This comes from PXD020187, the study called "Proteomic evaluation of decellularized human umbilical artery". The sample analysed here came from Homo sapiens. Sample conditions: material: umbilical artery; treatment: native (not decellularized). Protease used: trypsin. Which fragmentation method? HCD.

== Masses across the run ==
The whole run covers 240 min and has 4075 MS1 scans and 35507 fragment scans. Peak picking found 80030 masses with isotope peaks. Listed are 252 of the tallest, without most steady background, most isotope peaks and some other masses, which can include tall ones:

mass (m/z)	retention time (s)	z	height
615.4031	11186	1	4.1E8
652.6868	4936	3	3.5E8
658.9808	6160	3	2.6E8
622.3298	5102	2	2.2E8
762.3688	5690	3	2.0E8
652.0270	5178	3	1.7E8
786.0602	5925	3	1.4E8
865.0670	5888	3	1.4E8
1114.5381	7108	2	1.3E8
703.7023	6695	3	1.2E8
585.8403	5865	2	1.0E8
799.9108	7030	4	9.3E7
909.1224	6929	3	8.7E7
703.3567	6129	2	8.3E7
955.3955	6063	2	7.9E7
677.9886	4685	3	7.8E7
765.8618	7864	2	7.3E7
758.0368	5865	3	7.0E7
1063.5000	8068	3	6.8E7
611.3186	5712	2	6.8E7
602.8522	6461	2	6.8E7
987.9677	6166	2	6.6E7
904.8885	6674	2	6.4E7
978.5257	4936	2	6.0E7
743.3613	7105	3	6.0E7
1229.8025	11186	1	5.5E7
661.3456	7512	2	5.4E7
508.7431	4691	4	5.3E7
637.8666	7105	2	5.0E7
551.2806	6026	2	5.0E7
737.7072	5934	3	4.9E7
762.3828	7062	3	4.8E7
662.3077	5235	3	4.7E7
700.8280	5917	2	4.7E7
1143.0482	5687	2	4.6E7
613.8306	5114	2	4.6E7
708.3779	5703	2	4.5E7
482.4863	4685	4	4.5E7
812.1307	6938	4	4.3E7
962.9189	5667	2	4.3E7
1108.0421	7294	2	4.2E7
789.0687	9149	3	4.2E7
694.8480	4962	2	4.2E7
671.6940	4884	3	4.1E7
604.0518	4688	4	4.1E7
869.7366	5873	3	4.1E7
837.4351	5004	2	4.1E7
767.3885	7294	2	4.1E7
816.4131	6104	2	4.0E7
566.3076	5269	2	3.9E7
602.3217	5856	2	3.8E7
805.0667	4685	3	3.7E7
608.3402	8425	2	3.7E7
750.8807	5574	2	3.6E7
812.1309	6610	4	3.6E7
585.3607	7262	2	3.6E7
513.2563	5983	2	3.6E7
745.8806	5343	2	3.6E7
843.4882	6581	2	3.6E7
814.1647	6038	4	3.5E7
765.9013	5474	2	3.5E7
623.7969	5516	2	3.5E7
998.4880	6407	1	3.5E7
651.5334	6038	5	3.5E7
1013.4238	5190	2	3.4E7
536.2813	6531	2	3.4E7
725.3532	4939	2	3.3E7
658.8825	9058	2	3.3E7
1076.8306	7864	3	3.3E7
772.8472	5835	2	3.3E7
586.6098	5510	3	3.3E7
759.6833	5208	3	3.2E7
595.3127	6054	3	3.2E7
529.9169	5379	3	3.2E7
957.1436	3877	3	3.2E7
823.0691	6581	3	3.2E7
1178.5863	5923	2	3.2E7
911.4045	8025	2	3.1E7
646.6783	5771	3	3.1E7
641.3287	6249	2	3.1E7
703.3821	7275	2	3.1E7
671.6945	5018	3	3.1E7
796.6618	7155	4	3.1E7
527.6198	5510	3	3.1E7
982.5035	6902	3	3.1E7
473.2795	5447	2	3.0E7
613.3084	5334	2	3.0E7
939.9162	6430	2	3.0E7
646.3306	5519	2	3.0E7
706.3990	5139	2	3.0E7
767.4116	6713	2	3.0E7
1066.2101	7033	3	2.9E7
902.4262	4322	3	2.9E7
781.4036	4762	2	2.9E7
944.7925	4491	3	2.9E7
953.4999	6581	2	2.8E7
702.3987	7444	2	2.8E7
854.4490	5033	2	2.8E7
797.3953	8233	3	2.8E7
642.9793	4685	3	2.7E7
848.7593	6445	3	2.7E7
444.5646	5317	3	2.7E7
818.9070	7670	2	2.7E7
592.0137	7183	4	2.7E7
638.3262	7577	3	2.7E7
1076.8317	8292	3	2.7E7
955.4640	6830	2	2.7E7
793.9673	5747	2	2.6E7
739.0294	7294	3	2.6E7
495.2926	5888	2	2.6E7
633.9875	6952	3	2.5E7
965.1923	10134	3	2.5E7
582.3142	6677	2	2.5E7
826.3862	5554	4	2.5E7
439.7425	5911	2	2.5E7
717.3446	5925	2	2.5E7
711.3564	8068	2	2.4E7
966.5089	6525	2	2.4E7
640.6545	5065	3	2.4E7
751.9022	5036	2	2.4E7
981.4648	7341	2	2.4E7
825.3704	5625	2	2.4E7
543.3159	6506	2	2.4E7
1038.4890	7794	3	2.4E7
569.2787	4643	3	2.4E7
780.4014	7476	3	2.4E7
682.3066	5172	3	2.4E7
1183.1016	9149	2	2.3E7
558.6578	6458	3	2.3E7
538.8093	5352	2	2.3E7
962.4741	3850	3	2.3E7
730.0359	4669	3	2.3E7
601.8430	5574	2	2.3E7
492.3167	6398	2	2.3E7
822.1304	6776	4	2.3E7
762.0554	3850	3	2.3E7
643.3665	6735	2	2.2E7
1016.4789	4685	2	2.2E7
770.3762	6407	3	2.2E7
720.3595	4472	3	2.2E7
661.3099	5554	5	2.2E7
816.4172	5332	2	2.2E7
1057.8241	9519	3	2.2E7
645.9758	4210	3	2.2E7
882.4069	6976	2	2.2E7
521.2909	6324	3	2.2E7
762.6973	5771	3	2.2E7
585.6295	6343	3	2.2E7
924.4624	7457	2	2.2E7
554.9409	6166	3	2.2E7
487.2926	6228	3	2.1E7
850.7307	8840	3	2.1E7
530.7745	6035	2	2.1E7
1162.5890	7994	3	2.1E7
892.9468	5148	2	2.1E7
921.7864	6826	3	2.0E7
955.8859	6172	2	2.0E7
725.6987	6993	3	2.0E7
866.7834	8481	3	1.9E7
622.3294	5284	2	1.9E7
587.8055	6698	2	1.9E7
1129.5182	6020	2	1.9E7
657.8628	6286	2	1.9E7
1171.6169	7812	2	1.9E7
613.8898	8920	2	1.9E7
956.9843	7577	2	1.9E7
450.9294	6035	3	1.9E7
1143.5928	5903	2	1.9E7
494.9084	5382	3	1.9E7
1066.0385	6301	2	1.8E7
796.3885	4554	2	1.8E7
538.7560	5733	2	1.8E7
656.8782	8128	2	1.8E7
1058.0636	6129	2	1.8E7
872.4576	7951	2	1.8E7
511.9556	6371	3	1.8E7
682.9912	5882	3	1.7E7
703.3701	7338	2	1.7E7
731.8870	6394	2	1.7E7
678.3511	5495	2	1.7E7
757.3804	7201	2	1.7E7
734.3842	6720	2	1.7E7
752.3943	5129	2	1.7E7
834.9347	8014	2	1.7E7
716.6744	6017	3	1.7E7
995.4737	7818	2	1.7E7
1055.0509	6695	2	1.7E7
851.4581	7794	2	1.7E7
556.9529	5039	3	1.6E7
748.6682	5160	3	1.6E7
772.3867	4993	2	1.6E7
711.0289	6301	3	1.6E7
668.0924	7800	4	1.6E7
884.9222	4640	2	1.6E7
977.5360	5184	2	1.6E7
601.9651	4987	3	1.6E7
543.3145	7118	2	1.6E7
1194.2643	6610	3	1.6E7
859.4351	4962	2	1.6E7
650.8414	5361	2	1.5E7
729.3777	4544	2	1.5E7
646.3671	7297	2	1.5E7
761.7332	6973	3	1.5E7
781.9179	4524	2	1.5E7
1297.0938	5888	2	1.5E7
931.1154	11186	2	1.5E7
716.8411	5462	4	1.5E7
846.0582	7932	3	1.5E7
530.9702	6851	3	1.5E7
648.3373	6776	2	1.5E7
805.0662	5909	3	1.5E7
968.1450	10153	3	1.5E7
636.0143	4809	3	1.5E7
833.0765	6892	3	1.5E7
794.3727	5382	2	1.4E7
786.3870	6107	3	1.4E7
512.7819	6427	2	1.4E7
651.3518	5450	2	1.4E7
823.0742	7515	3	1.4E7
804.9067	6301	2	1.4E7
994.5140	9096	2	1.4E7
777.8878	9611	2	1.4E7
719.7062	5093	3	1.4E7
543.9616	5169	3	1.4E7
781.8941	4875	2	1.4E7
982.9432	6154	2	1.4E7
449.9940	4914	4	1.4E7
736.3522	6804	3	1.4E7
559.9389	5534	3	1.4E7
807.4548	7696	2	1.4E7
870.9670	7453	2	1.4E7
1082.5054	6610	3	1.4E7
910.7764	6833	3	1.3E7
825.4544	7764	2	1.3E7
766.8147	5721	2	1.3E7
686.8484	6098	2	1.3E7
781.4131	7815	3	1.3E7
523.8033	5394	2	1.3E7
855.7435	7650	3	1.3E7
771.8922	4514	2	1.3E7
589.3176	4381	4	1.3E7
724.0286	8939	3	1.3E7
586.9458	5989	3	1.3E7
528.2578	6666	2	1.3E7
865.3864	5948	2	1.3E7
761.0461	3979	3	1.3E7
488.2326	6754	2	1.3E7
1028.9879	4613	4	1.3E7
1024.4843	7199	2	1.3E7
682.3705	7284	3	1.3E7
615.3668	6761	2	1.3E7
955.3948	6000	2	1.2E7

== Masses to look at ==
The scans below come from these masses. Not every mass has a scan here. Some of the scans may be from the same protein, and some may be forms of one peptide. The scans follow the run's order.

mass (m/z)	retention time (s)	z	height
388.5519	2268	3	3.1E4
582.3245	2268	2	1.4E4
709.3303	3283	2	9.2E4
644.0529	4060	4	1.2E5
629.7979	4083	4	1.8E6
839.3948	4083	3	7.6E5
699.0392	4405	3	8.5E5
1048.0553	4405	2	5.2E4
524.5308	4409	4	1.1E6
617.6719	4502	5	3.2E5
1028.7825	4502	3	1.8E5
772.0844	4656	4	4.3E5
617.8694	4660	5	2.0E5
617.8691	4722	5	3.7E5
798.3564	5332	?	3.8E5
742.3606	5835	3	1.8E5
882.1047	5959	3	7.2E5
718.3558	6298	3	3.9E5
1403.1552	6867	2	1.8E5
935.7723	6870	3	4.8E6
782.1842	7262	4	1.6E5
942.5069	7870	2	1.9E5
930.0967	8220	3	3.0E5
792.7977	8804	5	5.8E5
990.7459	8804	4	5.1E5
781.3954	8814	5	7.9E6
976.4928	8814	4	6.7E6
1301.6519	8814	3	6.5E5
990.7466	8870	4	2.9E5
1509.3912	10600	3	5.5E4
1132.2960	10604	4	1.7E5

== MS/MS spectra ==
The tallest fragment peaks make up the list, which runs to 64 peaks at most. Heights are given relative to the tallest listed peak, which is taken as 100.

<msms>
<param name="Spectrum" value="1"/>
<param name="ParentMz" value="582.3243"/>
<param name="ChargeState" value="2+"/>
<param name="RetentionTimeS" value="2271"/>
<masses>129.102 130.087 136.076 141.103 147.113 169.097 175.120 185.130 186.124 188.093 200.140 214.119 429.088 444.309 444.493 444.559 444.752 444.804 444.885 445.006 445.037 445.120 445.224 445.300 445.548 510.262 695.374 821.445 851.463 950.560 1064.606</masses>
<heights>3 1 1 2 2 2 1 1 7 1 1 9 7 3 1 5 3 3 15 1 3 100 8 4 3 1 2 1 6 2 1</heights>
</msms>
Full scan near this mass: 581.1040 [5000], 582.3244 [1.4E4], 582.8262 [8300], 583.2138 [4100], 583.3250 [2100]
Sequence: VNVGVK[Carbamidomethyl]YAEK (fairly high)
Protein: Calponin-1 (CNN1, P51911)
Explained peaks:
129.102 y1-H2O
130.087 y1-NH3
136.076 immonium Y
147.113 y1
186.124 a2
214.119 b2
444.752 b8++
510.262 y4
695.374 y5
851.463 y7

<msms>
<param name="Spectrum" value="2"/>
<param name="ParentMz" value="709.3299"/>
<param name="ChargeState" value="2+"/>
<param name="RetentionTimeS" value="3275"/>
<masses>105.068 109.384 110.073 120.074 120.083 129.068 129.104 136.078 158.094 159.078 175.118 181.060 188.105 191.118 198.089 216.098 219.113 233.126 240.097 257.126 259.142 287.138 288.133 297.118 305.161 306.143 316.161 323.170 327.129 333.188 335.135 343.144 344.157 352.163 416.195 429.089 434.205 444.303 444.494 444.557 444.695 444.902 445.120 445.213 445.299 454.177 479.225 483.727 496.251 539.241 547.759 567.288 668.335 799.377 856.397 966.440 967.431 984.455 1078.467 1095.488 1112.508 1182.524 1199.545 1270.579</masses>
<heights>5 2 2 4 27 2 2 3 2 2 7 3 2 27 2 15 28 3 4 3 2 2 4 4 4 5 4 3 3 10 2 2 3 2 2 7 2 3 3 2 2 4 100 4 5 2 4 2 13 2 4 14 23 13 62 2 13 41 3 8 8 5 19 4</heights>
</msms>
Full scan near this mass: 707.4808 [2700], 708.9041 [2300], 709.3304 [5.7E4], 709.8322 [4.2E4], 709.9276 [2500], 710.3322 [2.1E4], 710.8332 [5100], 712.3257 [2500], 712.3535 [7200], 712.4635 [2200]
Sequence: FASQQGMTAYGTR (high)
Protein: Calponin-1 (CNN1, P51911)
Explained peaks:
120.083 immonium F
136.078 immonium Y
158.094 y1-NH3
175.118 y1
191.118 a2
198.089 int. SQ-H2O
216.098 int. SQ
219.113 b2
257.126 int. QQ
259.142 y2-NH3
288.133 b3-H2O
306.143 b3
316.161 y3-NH3
333.188 y3
344.157 int. SQQ
416.195 b4-H2O
434.205 b4
479.225 y4-NH3
483.727 y9-H2O++
496.251 y4
547.759 y10-H2O++
567.288 y5
668.335 y6
799.377 y7
856.397 y8
966.440 y9-H2O
967.431 y9-NH3
984.455 y9
1095.488 y10-NH3
1112.508 y10
1182.524 y11-NH3
1199.545 y11
1270.579 y12

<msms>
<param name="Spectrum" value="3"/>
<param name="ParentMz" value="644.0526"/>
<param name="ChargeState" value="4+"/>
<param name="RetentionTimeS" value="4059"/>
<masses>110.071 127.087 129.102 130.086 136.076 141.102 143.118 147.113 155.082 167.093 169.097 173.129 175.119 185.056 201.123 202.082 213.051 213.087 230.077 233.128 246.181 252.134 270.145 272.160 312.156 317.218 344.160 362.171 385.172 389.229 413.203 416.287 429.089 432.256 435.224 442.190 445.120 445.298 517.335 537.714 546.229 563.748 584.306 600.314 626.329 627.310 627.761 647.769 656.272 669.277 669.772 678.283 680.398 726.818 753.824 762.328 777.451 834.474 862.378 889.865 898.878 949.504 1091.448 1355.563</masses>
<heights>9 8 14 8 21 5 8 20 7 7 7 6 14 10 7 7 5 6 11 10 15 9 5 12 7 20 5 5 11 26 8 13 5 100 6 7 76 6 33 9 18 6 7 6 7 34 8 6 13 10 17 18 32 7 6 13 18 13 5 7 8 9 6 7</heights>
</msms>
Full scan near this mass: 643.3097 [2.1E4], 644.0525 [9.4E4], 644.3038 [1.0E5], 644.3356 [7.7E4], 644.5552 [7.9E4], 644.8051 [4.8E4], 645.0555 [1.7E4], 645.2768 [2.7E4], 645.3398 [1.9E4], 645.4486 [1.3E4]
Sequence: DNGDGTH[Carbamidomethyl]TVHYTPATDGPYTVAVK (very low); or DNGDGTHTVH[Carbamidomethyl]YTPATDGPYTVAVK (very low)
Too few site-determining ions to place the modification firmly.
Protein: Filamin-C (FLNC, Q14315), if the peptide is right
Explained peaks (top candidate):
110.071 immonium H
127.087 int. GP-CO
129.102 y1-H2O
130.086 y1-NH3
136.076 immonium Y
141.102 int. PA-CO
147.113 y1
155.082 int. GP
169.097 int. PA
173.129 int. TV-CO
201.123 int. TV
202.082 a2
213.051 b2-NH3
230.077 b2
246.181 y2
252.134 int. TPA-H2O
270.145 int. TPA
272.160 int. TVA
317.218 y3
344.160 int. YTP-H2O
362.171 int. YTP
385.172 int. PATD
389.229 y7++
416.287 y4
435.224 int. YTVA
442.190 int. PATDG
517.335 y5
537.714 b10-NH3++
546.229 b10++
627.761 b11++
669.277 b12-H2O++
669.772 b12-NH3++
678.283 b12++
680.398 y6
726.818 b13++
762.328 b14++
777.451 y7
834.474 y8
889.865 b17-H2O++
898.878 b17++
949.504 y9
1091.448 b10
1355.563 b12

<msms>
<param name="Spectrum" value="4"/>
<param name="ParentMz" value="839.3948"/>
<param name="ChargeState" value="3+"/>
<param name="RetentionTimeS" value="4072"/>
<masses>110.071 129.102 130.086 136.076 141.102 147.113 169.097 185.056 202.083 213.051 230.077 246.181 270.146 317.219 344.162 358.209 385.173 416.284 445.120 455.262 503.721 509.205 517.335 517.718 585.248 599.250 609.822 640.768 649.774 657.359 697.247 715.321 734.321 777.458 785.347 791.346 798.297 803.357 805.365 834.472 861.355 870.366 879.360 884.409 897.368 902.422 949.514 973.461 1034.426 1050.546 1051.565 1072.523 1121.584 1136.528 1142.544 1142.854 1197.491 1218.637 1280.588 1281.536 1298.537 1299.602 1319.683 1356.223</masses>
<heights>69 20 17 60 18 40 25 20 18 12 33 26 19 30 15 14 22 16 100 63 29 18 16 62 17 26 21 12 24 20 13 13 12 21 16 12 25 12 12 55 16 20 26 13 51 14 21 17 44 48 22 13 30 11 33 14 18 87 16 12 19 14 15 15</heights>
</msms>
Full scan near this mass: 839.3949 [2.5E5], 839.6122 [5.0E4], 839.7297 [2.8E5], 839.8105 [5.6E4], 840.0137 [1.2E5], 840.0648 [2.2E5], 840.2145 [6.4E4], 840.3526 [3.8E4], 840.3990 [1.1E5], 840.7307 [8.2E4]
Sequence: DNGDGTHTVHYTPATDGPYTVAVK (high)
Protein: Filamin-C (FLNC, Q14315)
Explained peaks:
110.071 immonium H
129.102 y1-H2O
130.086 y1-NH3
136.076 immonium Y
141.102 int. PA-CO
147.113 y1
169.097 int. PA
202.083 a2
213.051 b2-NH3
230.077 b2
246.181 y2
270.146 int. TPA
317.219 y3
385.173 int. PATD
416.284 y4
509.205 b10-NH3++
517.335 y5
517.718 b10++
599.250 b11++
609.822 y12++
640.768 b12-H2O++
649.774 b12++
697.247 b7
777.458 y7
798.297 b8
834.472 y8
861.355 b17-H2O++
870.366 b17++
879.360 b9-H2O
897.368 b9
1034.426 b10
1050.546 y10
1121.584 y11
1197.491 b11
1218.637 y12
1298.537 b12
1319.683 y13

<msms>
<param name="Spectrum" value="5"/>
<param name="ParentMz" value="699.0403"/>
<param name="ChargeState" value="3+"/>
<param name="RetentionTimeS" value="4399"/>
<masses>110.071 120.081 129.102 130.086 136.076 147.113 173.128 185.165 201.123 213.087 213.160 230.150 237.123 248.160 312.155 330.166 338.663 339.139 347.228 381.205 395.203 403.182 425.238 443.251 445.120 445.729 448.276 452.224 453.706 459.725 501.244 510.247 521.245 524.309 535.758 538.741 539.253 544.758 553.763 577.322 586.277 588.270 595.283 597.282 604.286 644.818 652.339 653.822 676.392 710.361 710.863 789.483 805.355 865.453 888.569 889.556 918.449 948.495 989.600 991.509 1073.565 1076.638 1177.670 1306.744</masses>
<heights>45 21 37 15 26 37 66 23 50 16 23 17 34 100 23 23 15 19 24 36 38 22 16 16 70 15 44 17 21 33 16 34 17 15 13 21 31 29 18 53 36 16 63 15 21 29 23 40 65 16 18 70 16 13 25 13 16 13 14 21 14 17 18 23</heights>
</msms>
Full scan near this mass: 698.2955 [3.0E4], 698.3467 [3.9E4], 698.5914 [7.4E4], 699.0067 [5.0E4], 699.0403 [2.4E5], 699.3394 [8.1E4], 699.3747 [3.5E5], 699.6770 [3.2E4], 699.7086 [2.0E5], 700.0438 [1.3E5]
Sequence: LSGGHSLHETSTVLVETVTK (high)
Protein: Filamin-C (FLNC, Q14315)
Explained peaks:
110.071 immonium H
129.102 y1-H2O
130.086 y1-NH3
147.113 y1
173.128 a2
185.165 int. VL-CO
201.123 b2
213.160 int. VL
230.150 a3
248.160 y2
312.155 int. VET-H2O
330.166 int. VET
339.139 int. SGGH
347.228 y3
395.203 b8++
443.251 int. LVET
448.276 y4
452.224 b5
459.725 b9++
501.244 b10-H2O++
510.247 b10++
521.245 b6-H2O
539.253 b6
544.758 b11-H2O++
553.763 b11++
577.322 y5
595.283 b12-H2O++
604.286 b12++
644.818 b13-H2O++
652.339 b7
653.822 b13++
676.392 y6
710.361 b14++
710.863 b14++ M+1
789.483 y7
918.449 b9
989.600 y9
991.509 y19++
1177.670 y11

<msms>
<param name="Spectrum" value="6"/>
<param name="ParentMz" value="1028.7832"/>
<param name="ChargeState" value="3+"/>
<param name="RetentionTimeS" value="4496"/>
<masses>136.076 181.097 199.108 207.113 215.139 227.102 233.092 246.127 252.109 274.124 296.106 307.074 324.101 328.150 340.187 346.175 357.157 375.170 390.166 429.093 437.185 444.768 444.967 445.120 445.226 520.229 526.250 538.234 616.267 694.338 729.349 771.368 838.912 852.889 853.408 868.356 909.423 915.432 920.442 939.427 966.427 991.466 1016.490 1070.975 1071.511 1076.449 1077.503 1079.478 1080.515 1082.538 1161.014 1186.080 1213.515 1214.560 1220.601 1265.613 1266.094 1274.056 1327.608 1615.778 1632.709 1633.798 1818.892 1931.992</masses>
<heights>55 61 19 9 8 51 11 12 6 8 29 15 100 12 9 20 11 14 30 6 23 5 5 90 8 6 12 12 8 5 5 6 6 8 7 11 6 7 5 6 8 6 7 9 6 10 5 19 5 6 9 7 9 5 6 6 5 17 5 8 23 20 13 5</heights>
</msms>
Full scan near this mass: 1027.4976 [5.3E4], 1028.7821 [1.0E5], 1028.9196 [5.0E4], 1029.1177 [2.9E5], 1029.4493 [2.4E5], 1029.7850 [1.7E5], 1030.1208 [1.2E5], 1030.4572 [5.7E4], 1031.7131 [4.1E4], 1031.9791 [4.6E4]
Sequence: YC[Carbamidomethyl]LTPEYPELGEPAHNHHAHNYYNSA (fairly high)
Protein: Calponin-1 (CNN1, P51911)
Explained peaks:
136.076 immonium Y
296.106 a2
324.101 b2
328.150 int. TPE
340.187 int. PEL
357.157 int. C[Carbamidomethyl]LT-H2O
375.170 int. C[Carbamidomethyl]LT
390.166 int. PEY
437.185 b3
526.250 int. PELGE
538.234 b4
729.349 int. PEYPEL
868.356 y7
966.427 y17++
1070.975 y19-NH3++
1076.449 y9
1079.478 y19++
1161.014 y20++
1213.515 y10
1274.056 y22++
1632.709 y14

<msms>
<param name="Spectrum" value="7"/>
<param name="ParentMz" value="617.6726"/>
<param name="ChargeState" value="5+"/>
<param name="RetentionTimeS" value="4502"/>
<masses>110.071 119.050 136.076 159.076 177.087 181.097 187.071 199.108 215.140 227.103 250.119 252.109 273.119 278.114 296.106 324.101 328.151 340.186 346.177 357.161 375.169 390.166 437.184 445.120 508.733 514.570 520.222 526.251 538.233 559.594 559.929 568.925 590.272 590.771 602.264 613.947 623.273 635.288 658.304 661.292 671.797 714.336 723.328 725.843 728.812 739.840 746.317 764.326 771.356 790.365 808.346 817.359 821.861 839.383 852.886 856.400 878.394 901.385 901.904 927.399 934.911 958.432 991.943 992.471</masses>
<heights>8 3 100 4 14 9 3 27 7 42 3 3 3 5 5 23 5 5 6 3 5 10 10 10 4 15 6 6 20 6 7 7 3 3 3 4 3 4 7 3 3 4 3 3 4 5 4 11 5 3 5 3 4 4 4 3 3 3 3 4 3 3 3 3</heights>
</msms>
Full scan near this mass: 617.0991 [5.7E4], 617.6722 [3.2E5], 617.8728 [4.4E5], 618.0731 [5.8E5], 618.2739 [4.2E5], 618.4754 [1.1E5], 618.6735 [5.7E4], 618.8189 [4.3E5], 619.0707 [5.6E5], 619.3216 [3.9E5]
Same neutral mass as scan 6, at another charge and at about the same time. Shared peaks include that scan's b2, b3 and b4.
Sequence: YC[Carbamidomethyl]LTPEYPELGEPAHNHHAHNYYNSA (fairly high)
Protein: Calponin-1 (CNN1, P51911)
Explained peaks:
110.071 immonium H
136.076 immonium Y
159.076 y2-H2O
177.087 y2
181.097 int. TP-H2O
187.071 int. GE
199.108 int. TP
215.140 int. LT
227.103 int. PE
250.119 int. NY-CO
252.109 int. HN
273.119 y3-H2O
278.114 int. NY
296.106 a2
324.101 b2
328.151 int. TPE
340.186 int. PEL
357.161 int. C[Carbamidomethyl]LT-H2O
375.169 int. C[Carbamidomethyl]LT
390.166 int. PEY
437.184 b3
520.222 b4-H2O
526.251 int. PELGE
538.233 b4
635.288 b5
746.317 b6-H2O
764.326 b6
808.346 y14-NH3++
817.359 y21+++
901.385 y16-NH3++
927.399 b7

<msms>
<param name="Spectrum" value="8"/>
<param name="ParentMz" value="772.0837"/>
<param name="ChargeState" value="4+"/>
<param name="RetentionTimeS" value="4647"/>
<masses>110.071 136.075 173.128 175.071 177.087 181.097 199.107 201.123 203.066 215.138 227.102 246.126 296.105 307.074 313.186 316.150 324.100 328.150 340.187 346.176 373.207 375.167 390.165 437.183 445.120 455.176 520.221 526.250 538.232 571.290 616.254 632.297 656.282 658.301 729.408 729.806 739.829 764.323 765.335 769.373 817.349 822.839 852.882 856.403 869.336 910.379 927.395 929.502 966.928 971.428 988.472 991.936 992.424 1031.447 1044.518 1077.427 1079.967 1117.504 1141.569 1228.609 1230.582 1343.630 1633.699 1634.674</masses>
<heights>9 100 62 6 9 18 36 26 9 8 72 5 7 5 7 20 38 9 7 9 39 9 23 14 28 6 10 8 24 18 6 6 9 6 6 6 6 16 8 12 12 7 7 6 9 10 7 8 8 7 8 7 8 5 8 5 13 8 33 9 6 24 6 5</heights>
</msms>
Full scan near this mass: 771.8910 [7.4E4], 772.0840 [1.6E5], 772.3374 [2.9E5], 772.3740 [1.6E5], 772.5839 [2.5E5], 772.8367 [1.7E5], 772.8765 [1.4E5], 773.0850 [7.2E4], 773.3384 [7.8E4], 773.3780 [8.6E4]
Relative to scan 6, this peptide measures about 0.98 Da heavier. Recurring here: scan 6's b2, b3 and b4. Moved by the same mass, divided by the ion's charge: that scan's y7 to 869.336, y9 to 1077.427, y14 to 1633.699, y17++ to 966.928, y19++ to 1079.967.
Sequence: YC[Carbamidomethyl]LTPEYPELGEPAHNHHAHNYYN[Deamidated]SA (fairly high); or YC[Carbamidomethyl]LTPEYPELGEPAHNHHAHN[Deamidated]YYNSA (very low)
Too few site-determining ions to place the modification firmly.
Protein: Calponin-1 (CNN1, P51911)
Explained peaks (top candidate):
110.071 immonium H
136.075 immonium Y
177.087 y2
296.105 a2
324.100 b2
328.150 int. TPE
340.187 int. PEL
375.167 int. C[Carbamidomethyl]LT
390.165 int. PEY
437.183 b3
455.176 y4
520.221 b4-H2O
526.250 int. PELGE
538.232 b4
764.323 b6
817.349 y14++
869.336 y7
910.379 y16++
927.395 b7
966.928 y17++
1031.447 y18++
1077.427 y9
1079.967 y19++
1633.699 y14

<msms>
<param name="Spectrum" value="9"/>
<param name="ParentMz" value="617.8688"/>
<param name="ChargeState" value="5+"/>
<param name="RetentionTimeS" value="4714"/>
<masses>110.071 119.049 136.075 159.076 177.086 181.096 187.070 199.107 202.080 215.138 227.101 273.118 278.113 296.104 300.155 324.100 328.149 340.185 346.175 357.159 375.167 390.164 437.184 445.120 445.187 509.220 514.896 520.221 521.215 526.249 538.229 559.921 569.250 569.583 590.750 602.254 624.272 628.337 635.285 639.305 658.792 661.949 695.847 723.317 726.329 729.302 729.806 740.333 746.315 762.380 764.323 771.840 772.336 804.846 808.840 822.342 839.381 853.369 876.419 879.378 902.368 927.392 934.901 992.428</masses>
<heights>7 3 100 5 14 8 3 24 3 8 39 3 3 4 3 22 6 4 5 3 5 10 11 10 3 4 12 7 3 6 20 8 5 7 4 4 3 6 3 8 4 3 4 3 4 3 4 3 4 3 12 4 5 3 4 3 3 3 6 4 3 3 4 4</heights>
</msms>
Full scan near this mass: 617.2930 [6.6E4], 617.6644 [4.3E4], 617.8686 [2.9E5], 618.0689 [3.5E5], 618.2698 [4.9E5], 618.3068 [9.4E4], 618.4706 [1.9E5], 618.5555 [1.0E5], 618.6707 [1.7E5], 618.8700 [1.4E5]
Sequence: YC[Carbamidomethyl]LTPEYPELGEPAHNHHAHN[Deamidated]YYNSA (very low); or YC[Carbamidomethyl]LTPEYPELGEPAHN[Deamidated]HHAHNYYNSA (very low); or YC[Carbamidomethyl]LTPEYPELGEPAHNHHAHNYYN[Deamidated]SA (very low)
Too few site-determining ions to place the modification firmly.
Protein: Calponin-1 (CNN1, P51911), if the peptide is right
Explained peaks (top candidate):
110.071 immonium H
136.075 immonium Y
159.076 y2-H2O
177.086 y2
181.096 int. TP-H2O
187.070 int. GE
199.107 int. TP
202.080 int. NS
215.138 int. LT
227.101 int. PE
273.118 y3-H2O
278.113 int. YN
296.104 a2
300.155 int. ELG
324.100 b2
328.149 int. TPE
340.185 int. PEL
357.159 int. C[Carbamidomethyl]LT-H2O
375.167 int. C[Carbamidomethyl]LT
390.164 int. PEY
437.184 b3
520.221 b4-H2O
526.249 int. PELGE
538.229 b4
635.285 b5
746.315 b6-H2O
764.323 b6
808.840 y14-NH3++
879.378 b15++
927.392 b7

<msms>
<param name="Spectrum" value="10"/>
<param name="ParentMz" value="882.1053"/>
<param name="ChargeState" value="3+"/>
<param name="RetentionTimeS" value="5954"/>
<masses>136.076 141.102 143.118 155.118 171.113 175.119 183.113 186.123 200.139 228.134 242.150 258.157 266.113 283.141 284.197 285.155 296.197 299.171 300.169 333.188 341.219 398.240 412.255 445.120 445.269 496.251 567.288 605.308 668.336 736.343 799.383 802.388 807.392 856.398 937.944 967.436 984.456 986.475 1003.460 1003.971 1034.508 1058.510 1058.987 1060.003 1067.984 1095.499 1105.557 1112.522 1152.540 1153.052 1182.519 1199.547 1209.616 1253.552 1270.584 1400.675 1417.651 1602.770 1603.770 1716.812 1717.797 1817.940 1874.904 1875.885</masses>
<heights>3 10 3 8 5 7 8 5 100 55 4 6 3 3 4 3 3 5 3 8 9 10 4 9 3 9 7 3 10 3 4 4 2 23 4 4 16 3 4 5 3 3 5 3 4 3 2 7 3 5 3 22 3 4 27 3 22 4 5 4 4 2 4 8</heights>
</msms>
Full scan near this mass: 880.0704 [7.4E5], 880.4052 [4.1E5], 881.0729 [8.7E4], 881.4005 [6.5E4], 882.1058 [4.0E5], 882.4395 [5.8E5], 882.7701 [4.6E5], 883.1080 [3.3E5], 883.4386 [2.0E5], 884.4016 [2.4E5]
Relative to scan 2, the neutral mass is about 1226.65 Da heavier. Shared peaks include scan 2's y5, y6, y7, y8, y9, y10, y11 and y12.
Sequence: NIIGLQMGTNK[Carbamidomethyl]FASQQGMTAYGTR (fairly high)
Protein: Calponin-1 (CNN1, P51911)
Explained peaks:
136.076 immonium Y
143.118 int. IG-CO
171.113 int. IG
175.119 y1
200.139 a2
228.134 b2
242.150 int. LQ
258.157 y2-H2O
284.197 int. IIG
299.171 int. GLQ
333.188 y3
341.219 b3
398.240 b4
412.255 int. IGLQ
496.251 y4
567.288 y5
668.336 y6
799.383 y7
856.398 y8
937.944 y17++
967.436 y9-NH3
984.456 y9
1003.460 y18++
1058.987 y19-NH3++
1112.522 y10
1152.540 y21++
1182.519 y11-NH3
1199.547 y11
1253.552 y12-NH3
1270.584 y12
1417.651 y13
1602.770 y14
1603.770 y14 M+1
1716.812 y15

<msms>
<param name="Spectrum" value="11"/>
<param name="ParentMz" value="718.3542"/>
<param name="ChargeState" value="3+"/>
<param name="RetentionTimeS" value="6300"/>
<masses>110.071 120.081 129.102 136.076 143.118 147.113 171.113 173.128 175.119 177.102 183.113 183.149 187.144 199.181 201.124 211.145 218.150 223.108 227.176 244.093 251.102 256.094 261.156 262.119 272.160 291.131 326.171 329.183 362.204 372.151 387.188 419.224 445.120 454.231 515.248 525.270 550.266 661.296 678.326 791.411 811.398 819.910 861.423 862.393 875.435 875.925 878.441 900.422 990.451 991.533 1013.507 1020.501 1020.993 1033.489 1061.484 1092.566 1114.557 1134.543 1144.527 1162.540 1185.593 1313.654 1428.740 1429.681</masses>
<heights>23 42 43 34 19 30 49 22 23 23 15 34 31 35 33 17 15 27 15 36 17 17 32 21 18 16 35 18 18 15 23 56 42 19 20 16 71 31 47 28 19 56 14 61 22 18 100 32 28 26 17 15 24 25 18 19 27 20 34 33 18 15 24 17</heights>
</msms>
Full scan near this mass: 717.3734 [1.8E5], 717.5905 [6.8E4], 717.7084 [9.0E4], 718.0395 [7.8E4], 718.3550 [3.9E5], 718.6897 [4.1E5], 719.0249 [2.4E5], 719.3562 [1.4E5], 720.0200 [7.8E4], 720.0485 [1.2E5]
Sequence: LGTDQPLDQATISLQMGTNK with a sodium ion in place of a proton (+21.982 Da); the site is not settled (fairly high)
Protein: Calponin-1 (CNN1, P51911)
Explained peaks:
129.102 y1-H2O
143.118 a2
147.113 y1
171.113 b2
173.128 int. IS-CO
183.113 int. IS-H2O
183.149 int. PL-CO
201.124 int. IS
211.145 int. PL
223.108 int. LD[Cation:Na]-CO
244.093 int. DQ
251.102 int. LD[Cation:Na]
261.156 y2
272.160 b3
329.183 int. SLQ
362.204 y3
387.188 b4
419.224 y4
454.231 int. DQPL
515.248 b5
550.266 y5
661.296 y6-NH3
678.326 y6
791.411 y7
811.398 y15-NH3++
819.910 y15++
861.423 y8-NH3
862.393 b8
875.435 y16-NH3++
878.441 y8
990.451 b9
991.533 y9
1033.489 a10
1061.484 b10
1092.566 y10
1134.543 a11
1144.527 b11-H2O
1162.540 b11

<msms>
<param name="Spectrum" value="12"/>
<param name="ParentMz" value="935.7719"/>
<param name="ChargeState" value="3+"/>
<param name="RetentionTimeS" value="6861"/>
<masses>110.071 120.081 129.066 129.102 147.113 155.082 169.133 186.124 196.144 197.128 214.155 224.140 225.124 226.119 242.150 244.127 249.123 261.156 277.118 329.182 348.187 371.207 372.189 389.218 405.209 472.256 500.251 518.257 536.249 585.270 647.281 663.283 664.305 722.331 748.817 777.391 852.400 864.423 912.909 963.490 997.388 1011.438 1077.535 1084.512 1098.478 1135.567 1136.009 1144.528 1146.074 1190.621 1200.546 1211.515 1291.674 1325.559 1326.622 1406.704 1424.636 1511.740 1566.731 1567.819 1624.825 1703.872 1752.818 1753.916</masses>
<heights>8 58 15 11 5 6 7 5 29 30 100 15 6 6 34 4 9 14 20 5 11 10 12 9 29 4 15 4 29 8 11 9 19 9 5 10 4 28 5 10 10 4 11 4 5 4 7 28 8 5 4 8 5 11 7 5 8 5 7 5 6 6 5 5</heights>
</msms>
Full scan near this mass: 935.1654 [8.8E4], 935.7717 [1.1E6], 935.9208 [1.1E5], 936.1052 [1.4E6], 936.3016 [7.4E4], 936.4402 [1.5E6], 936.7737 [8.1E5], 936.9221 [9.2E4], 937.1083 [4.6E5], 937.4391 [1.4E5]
Sequence: QIFEPGLGMEHC[Carbamidomethyl]DTLNVSLQMGSNK (high)
Protein: Calponin-1 (CNN1, P51911)
Explained peaks:
110.071 immonium H
120.081 immonium F
129.102 y1-H2O
147.113 y1
155.082 int. PG
214.155 a2
224.140 b2-H2O
225.124 b2-NH3
242.150 b2
244.127 y2-NH3
249.123 int. FE-CO
261.156 y2
277.118 int. FE
329.182 int. TLN
348.187 y3
371.207 b3-H2O
372.189 b3-NH3
389.218 b3
405.209 y4
500.251 b4-H2O
518.257 b4
536.249 y5
585.270 int. PGLGME
647.281 y6-NH3
664.305 y6
748.817 b13-H2O++
777.391 y7
852.400 y15++
864.423 y8
912.909 b16-H2O++
963.490 y9
1077.535 y10
1084.512 b10-H2O
1136.009 y21-NH3++
1144.528 y21++
1190.621 y11
1200.546 y22-NH3++
1291.674 y12
1406.704 y13
1566.731 y14

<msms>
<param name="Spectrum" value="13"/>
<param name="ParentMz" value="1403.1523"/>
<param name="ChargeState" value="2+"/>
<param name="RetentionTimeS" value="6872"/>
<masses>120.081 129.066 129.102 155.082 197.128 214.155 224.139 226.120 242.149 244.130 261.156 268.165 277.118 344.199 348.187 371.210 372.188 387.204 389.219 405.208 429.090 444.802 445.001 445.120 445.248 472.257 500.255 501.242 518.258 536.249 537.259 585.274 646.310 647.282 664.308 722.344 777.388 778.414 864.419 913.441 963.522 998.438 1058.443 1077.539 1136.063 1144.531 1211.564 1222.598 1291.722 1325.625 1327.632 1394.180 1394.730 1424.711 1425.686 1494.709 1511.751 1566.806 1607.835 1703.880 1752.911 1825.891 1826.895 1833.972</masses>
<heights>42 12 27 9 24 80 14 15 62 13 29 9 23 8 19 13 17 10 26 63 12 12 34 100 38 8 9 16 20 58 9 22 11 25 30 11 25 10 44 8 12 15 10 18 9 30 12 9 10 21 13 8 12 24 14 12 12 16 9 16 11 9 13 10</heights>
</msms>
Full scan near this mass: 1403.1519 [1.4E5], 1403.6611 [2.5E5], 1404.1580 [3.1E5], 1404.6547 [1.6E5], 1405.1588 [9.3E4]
The same neutral mass as scan 12, at another charge and at about the same time. The peaks in common include that scan's y3, y4, y5, y6, y7, y8, y10 and y21++.
Sequence: QIFEPGLGMEHC[Carbamidomethyl]DTLNVSLQMGSNK (fairly high)
Protein: Calponin-1 (CNN1, P51911)
Explained peaks:
120.081 immonium F
129.102 y1-H2O
155.082 int. PG
214.155 a2
224.139 b2-H2O
242.149 b2
244.130 y2-NH3
261.156 y2
268.165 int. PGL
277.118 int. FE
348.187 y3
371.210 b3-H2O
372.188 b3-NH3
387.204 y4-H2O
389.219 b3
405.208 y4
500.255 b4-H2O
501.242 b4-NH3
518.258 b4
536.249 y5
646.310 y6-H2O
647.282 y6-NH3
664.308 y6
777.388 y7
864.419 y8
1077.539 y10
1144.531 y21++

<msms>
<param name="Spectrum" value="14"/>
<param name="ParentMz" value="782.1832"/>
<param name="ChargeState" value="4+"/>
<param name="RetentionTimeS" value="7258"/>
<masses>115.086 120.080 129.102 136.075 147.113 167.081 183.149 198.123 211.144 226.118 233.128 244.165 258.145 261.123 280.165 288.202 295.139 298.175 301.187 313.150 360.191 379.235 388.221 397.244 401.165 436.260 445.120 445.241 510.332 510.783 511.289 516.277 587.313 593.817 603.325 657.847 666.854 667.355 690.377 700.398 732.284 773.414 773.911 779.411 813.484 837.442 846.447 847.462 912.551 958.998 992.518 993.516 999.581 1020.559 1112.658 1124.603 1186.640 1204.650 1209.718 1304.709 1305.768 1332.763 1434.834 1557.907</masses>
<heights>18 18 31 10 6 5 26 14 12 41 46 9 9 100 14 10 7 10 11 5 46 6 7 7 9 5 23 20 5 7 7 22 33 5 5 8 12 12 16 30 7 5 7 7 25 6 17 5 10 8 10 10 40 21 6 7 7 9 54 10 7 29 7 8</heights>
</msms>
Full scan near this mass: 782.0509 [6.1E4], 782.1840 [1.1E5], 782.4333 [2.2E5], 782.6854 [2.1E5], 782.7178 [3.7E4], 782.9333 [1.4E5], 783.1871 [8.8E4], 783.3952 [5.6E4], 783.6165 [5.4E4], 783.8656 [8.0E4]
Sequence: unknown

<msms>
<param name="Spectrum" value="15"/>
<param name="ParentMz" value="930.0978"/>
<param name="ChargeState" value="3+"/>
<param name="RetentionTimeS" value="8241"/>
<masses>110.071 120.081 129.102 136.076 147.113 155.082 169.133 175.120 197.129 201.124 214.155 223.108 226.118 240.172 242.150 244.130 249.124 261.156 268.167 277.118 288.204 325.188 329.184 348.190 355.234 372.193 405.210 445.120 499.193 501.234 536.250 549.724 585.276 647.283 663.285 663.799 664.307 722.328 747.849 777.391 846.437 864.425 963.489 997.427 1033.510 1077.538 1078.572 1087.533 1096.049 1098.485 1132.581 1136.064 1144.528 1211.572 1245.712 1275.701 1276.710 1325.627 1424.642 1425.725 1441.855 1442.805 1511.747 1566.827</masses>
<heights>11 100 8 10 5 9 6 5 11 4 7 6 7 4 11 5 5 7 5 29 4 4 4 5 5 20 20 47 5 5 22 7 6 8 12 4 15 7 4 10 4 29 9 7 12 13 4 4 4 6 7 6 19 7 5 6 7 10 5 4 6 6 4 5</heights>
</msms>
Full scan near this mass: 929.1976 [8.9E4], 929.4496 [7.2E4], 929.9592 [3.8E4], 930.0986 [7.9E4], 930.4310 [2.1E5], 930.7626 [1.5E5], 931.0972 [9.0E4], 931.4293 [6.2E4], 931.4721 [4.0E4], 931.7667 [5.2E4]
Relative to scan 13, the neutral mass is about 17.02 Da lighter. Shared peaks include that scan's y3, y4, y5, y6, y7, y8, y10 and y21++. Moved by the same mass: that scan's b3 to 372.193, b4 to 501.234.
Sequence: [Gln->pyro-Glu]-QIFEPGLGMEHC[Carbamidomethyl]DTLNVSLQMGSNK (high)
Protein: Calponin-1 (CNN1, P51911)
Explained peaks:
110.071 immonium H
120.081 immonium F
129.102 y1-H2O
147.113 y1
155.082 int. PG
197.129 a2
201.124 int. SL
214.155 int. LQ-CO
242.150 int. LQ
244.130 y2-NH3
249.124 int. FE-CO
261.156 y2
268.167 int. PGL
277.118 int. FE
325.188 int. PGLG
329.184 int. TLN
348.190 y3
372.193 b3
405.210 y4
501.234 b4
536.250 y5
647.283 y6-NH3
664.307 y6
777.391 y7
864.425 y8
963.489 y9
1077.538 y10
1144.528 y21++

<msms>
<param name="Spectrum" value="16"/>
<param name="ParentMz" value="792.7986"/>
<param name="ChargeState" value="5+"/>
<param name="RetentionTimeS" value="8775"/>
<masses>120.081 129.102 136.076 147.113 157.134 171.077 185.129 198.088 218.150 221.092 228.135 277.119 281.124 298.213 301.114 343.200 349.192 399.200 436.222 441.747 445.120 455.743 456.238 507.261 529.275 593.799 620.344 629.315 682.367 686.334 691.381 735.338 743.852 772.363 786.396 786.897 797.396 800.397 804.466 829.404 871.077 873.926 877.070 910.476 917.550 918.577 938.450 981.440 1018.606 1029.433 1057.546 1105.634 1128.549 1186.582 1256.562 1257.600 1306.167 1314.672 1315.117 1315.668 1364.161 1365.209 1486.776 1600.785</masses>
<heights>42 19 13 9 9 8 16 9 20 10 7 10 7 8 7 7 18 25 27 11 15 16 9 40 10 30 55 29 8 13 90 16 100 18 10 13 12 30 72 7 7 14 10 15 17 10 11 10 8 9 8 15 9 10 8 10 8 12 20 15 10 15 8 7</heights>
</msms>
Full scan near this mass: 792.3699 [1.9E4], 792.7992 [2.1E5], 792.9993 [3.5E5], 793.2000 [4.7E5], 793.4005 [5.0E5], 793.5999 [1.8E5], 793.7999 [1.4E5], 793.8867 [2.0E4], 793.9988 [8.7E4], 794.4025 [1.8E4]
Sequence: none found

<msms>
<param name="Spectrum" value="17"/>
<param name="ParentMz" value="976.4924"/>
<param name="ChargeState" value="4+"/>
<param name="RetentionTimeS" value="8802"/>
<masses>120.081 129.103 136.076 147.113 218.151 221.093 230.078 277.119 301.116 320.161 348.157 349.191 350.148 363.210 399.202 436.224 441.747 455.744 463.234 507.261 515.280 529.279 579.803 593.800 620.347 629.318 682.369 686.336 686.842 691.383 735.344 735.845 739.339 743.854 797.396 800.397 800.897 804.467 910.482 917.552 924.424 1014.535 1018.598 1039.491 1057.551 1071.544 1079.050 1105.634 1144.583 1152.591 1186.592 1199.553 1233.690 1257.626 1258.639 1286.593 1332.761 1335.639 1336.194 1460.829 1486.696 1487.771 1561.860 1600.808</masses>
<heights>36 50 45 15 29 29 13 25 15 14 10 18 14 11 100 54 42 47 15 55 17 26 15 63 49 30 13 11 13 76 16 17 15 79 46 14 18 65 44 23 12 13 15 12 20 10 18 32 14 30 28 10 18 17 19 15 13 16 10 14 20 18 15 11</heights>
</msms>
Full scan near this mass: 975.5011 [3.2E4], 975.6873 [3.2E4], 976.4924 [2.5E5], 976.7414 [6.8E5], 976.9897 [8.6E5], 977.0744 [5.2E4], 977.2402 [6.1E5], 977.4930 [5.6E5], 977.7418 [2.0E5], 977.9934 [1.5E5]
Sequence: YGVKPHDIFEANDLFENTNHTQVQSTLLALASMAK (high)
Protein: Calponin-1 (CNN1, P51911)
Explained peaks:
120.081 immonium F
129.103 y1-H2O
136.076 immonium Y
147.113 y1
218.151 y2
221.093 b2
230.078 int. ND
277.119 int. FE
301.116 int. AND
320.161 b3
348.157 int. FEA
349.191 y3
350.148 int. PHD
399.202 b7++
436.224 y4
455.744 b8++
463.234 int. PHDI
507.261 y5
529.279 b9++
593.800 b10++
620.347 y6
629.318 b11++
682.369 b6
686.336 b12++
686.842 b12++ M+1
691.383 y7
735.344 b13-NH3++
735.845 b13-NH3++ M+1
739.339 int. PHDIFE
743.854 b13++
797.396 b7
800.397 b14++
800.897 b14++ M+1
804.467 y8
910.482 b8
917.552 y9
1014.535 y19++
1018.598 y10
1057.551 b9
1079.050 y20++
1105.634 y11
1152.591 y21++
1186.592 b10
1233.690 y12
1257.626 b11
1258.639 b11 M+1
1332.761 y13
1335.639 b23++
1460.829 y14
1486.696 b13
1561.860 y15

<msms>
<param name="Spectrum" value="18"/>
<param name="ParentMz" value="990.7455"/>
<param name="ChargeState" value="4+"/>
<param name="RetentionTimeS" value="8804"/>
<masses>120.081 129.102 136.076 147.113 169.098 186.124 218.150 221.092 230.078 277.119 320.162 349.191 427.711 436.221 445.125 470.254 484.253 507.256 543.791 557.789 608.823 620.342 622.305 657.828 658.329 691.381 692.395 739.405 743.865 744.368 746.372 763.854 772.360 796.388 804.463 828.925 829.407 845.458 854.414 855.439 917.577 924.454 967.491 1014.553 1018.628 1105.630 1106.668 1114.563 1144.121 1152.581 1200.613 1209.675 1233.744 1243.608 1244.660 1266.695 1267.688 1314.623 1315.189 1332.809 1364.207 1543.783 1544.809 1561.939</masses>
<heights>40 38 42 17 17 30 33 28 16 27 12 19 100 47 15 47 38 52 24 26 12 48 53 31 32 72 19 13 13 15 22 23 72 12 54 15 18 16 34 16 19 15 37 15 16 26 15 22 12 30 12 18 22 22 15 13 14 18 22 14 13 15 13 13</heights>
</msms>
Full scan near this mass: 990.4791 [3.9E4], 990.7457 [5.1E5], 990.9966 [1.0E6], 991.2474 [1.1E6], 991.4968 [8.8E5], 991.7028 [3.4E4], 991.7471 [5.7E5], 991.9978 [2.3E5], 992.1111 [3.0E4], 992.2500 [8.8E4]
Sequence: YGVK[Carbamidomethyl]PHDIFEANDLFENTNHTQVQSTLLALASMAK (low); or YGVKPH[Carbamidomethyl]DIFEANDLFENTNHTQVQSTLLALASMAK (very low)
Too few site-determining ions to place the modification firmly.
Protein: Calponin-1 (CNN1, P51911), if the peptide is right
Explained peaks (top candidate):
120.081 immonium F
129.102 y1-H2O
136.076 immonium Y
147.113 y1
218.150 y2
221.092 b2
230.078 int. ND
277.119 int. FE
320.162 b3
349.191 y3
427.711 b7++
436.221 y4
484.253 b8++
507.256 y5
557.789 b9++
608.823 y12-NH3++
620.342 y6
622.305 b10++
657.828 b11++
658.329 b11++ M+1
691.381 y7
763.854 b13-NH3++
772.360 b13++
804.463 y8
854.414 b7
967.491 b8
1105.630 y11
1114.563 b9
1152.581 y21++
1200.613 y22-NH3++
1243.608 b10
1544.809 y15-NH3

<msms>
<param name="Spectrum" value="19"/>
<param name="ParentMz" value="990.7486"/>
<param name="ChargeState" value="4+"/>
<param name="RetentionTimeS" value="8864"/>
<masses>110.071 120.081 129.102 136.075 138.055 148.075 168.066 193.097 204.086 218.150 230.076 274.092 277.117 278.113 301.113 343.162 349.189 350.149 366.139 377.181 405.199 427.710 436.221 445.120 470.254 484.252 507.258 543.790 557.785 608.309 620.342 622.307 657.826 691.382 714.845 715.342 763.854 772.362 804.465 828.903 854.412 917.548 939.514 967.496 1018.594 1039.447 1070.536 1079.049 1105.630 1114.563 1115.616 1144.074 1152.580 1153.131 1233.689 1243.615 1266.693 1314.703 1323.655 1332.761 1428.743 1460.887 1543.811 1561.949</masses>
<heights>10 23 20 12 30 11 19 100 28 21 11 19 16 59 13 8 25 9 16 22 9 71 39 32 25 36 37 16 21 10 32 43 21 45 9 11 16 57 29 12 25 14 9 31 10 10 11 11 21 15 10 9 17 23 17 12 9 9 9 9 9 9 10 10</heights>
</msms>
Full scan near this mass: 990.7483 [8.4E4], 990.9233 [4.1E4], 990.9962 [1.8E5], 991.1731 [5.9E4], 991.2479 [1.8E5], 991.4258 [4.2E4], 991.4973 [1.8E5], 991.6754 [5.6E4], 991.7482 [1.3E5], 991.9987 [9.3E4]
Compared with scan 17, this peptide measures about 57.02 Da heavier. The peaks in common include that scan's y8, y9, y10, y11, y12, y13, y20++ and y21++. Moved by the same mass, divided by the ion's charge: scan 17's b2 to 278.113, b3 to 377.181, b7 to 854.412, b7++ to 427.710, b8 to 967.496.
Sequence: [Carbamidomethyl]-YGVKPHDIFEANDLFENTNHTQVQSTLLALASMAK (medium)
Protein: Calponin-1 (CNN1, P51911), if the peptide is right
Explained peaks:
110.071 immonium H
120.081 immonium F
129.102 y1-H2O
136.075 immonium Y
193.097 a1
218.150 y2
230.076 int. ND
277.117 int. FE
278.113 b2
301.113 int. AND
343.162 int. NDL
349.189 y3
377.181 b3
427.710 b7++
436.221 y4
484.252 b8++
507.258 y5
557.785 b9++
620.342 y6
622.307 b10++
657.826 b11++
691.382 y7
714.845 b12++
715.342 b12++ M+1
763.854 b13-NH3++
772.362 b13++
804.465 y8
828.903 b14++
854.412 b7
917.548 y9
967.496 b8
1018.594 y10
1070.536 y20-NH3++
1079.049 y20++
1105.630 y11
1114.563 b9
1144.074 y21-NH3++
1152.580 y21++
1233.689 y12
1243.615 b10
1323.655 y24++
1332.761 y13

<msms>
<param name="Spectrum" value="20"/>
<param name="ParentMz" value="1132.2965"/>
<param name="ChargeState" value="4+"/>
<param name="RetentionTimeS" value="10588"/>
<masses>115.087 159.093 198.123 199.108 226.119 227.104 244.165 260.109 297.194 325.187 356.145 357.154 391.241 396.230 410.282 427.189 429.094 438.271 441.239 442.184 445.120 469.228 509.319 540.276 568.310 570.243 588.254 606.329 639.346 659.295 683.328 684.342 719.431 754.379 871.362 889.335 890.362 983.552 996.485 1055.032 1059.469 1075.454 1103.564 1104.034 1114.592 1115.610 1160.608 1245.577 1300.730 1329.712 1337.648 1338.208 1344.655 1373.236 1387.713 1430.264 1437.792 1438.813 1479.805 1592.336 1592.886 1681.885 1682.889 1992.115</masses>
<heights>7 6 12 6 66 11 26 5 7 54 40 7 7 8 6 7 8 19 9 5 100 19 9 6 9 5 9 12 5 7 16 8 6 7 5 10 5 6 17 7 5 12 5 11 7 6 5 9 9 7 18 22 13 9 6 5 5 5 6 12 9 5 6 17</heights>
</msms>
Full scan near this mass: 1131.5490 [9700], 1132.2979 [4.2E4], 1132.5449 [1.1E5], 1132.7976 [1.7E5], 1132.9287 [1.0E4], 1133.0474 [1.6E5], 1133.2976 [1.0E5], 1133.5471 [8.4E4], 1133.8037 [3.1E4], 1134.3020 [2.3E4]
Sequence: EAMQQADDWLGVPQVIAPEEIVDPNVDEHSVMTYLSQFPK (low)
Protein: Filamin-C (FLNC, Q14315), if the peptide is right
Explained peaks:
159.093 immonium W
244.165 y2
391.241 y3
442.184 b4-H2O
570.243 b5-H2O
588.254 b5
606.329 y5
659.295 b6
889.335 b8
996.485 y17++
1337.648 y23++

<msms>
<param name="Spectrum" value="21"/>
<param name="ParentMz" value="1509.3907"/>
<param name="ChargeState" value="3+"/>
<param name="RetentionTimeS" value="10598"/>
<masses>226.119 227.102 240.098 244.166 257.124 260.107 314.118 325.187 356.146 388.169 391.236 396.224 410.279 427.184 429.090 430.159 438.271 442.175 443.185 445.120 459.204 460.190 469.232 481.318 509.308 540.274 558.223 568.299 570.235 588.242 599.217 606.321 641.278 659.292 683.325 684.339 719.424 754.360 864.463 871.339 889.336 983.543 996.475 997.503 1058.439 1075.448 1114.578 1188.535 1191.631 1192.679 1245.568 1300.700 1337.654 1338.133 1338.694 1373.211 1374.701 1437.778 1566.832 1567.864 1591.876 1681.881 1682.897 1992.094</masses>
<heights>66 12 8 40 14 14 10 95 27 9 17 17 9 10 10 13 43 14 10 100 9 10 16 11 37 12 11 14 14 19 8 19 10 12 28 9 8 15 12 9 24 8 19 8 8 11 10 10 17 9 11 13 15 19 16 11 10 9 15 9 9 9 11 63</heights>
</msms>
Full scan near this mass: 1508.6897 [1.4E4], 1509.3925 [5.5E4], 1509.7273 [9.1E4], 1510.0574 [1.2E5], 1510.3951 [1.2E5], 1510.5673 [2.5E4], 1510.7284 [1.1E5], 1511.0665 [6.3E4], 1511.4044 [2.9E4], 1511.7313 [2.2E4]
Sequence: EAMQQADDWLGVPQVIAPEEIVDPNVDEHSVMTYLSQFPK (fairly high)
Protein: Filamin-C (FLNC, Q14315)
Explained peaks:
244.166 y2
314.118 b3-H2O
325.187 int. VPQ
356.146 int. PEE
388.169 int. MQQ
391.236 y3
427.184 int. APEE
430.159 int. QADD
438.271 int. PQVI
442.175 b4-H2O
459.204 int. AMQQ
460.190 b4
469.232 int. PEEI
509.308 int. PQVIA
568.299 int. PEEIV
570.235 b5-H2O
588.242 b5
606.321 y5
641.278 b6-H2O
659.292 b6
683.325 int. PEEIVD
864.463 y7-H2O
871.339 b8-H2O
889.336 b8
996.475 y17++
1114.578 y9
1337.654 y23++

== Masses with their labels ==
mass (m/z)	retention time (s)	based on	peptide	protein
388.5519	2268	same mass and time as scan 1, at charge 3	VNVGVK[Carbamidomethyl]YAEK	CNN1
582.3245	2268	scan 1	VNVGVK[Carbamidomethyl]YAEK	CNN1
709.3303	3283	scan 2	FASQQGMTAYGTR	CNN1
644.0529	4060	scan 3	DNGDGTH[Carbamidomethyl]TVHYTPATDGPYTVAVK (only a guess)	FLNC, if the peptide is right
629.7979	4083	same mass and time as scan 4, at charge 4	DNGDGTHTVHYTPATDGPYTVAVK	FLNC
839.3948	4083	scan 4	DNGDGTHTVHYTPATDGPYTVAVK	FLNC
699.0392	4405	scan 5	LSGGHSLHETSTVLVETVTK	FLNC
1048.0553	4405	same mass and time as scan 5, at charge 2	LSGGHSLHETSTVLVETVTK	FLNC
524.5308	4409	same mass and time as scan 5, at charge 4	LSGGHSLHETSTVLVETVTK	FLNC
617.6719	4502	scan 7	YC[Carbamidomethyl]LTPEYPELGEPAHNHHAHNYYNSA	CNN1
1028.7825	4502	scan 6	YC[Carbamidomethyl]LTPEYPELGEPAHNHHAHNYYNSA	CNN1
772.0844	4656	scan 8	YC[Carbamidomethyl]LTPEYPELGEPAHNHHAHNYYN[Deamidated]SA (site uncertain)	CNN1
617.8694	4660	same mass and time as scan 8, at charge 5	YC[Carbamidomethyl]LTPEYPELGEPAHNHHAHNYYN[Deamidated]SA (site uncertain)	CNN1
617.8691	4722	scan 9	YC[Carbamidomethyl]LTPEYPELGEPAHNHHAHN[Deamidated]YYNSA (only a guess)	CNN1, if the peptide is right
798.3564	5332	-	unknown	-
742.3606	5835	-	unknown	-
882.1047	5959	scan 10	NIIGLQMGTNK[Carbamidomethyl]FASQQGMTAYGTR	CNN1
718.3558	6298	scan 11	LGTDQPLDQATISLQMGTNK + a sodium ion in place of a proton (+21.982 Da) (site open)	CNN1
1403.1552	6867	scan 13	QIFEPGLGMEHC[Carbamidomethyl]DTLNVSLQMGSNK	CNN1
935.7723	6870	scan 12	QIFEPGLGMEHC[Carbamidomethyl]DTLNVSLQMGSNK	CNN1
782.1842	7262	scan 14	unknown	-
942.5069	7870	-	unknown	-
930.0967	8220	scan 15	[Gln->pyro-Glu]-QIFEPGLGMEHC[Carbamidomethyl]DTLNVSLQMGSNK	CNN1
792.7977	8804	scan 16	unknown	-
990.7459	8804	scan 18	YGVK[Carbamidomethyl]PHDIFEANDLFENTNHTQVQSTLLALASMAK (only a guess)	CNN1, if the peptide is right
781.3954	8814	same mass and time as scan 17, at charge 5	YGVKPHDIFEANDLFENTNHTQVQSTLLALASMAK	CNN1
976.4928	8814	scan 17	YGVKPHDIFEANDLFENTNHTQVQSTLLALASMAK	CNN1
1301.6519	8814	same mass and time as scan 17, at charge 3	YGVKPHDIFEANDLFENTNHTQVQSTLLALASMAK	CNN1
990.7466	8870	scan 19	[Carbamidomethyl]-YGVKPHDIFEANDLFENTNHTQVQSTLLALASMAK (uncertain)	CNN1, if the peptide is right
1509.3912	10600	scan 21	EAMQQADDWLGVPQVIAPEEIVDPNVDEHSVMTYLSQFPK	FLNC
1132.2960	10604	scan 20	EAMQQADDWLGVPQVIAPEEIVDPNVDEHSVMTYLSQFPK (uncertain)	FLNC, if the peptide is right

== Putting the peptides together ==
- Scans 1, 2, 6, 7, 8, 10, 11, 12, 13, 15 and 17: 7 peptides of Calponin-1 (CNN1, P51911). These scans cover residues 98-132, 138-147, 162-185, 193-212, 227-251 and 272-297 of its 297 residues. Scans 9, 18 and 19 may belong here too.
- Scans 4, 5 and 21: 3 peptides of Filamin-C (FLNC, Q14315). These scans cover residues 220-259, 1495-1518 and 2597-2616 of its 2725 residues. Scans 3 and 20 may belong here too.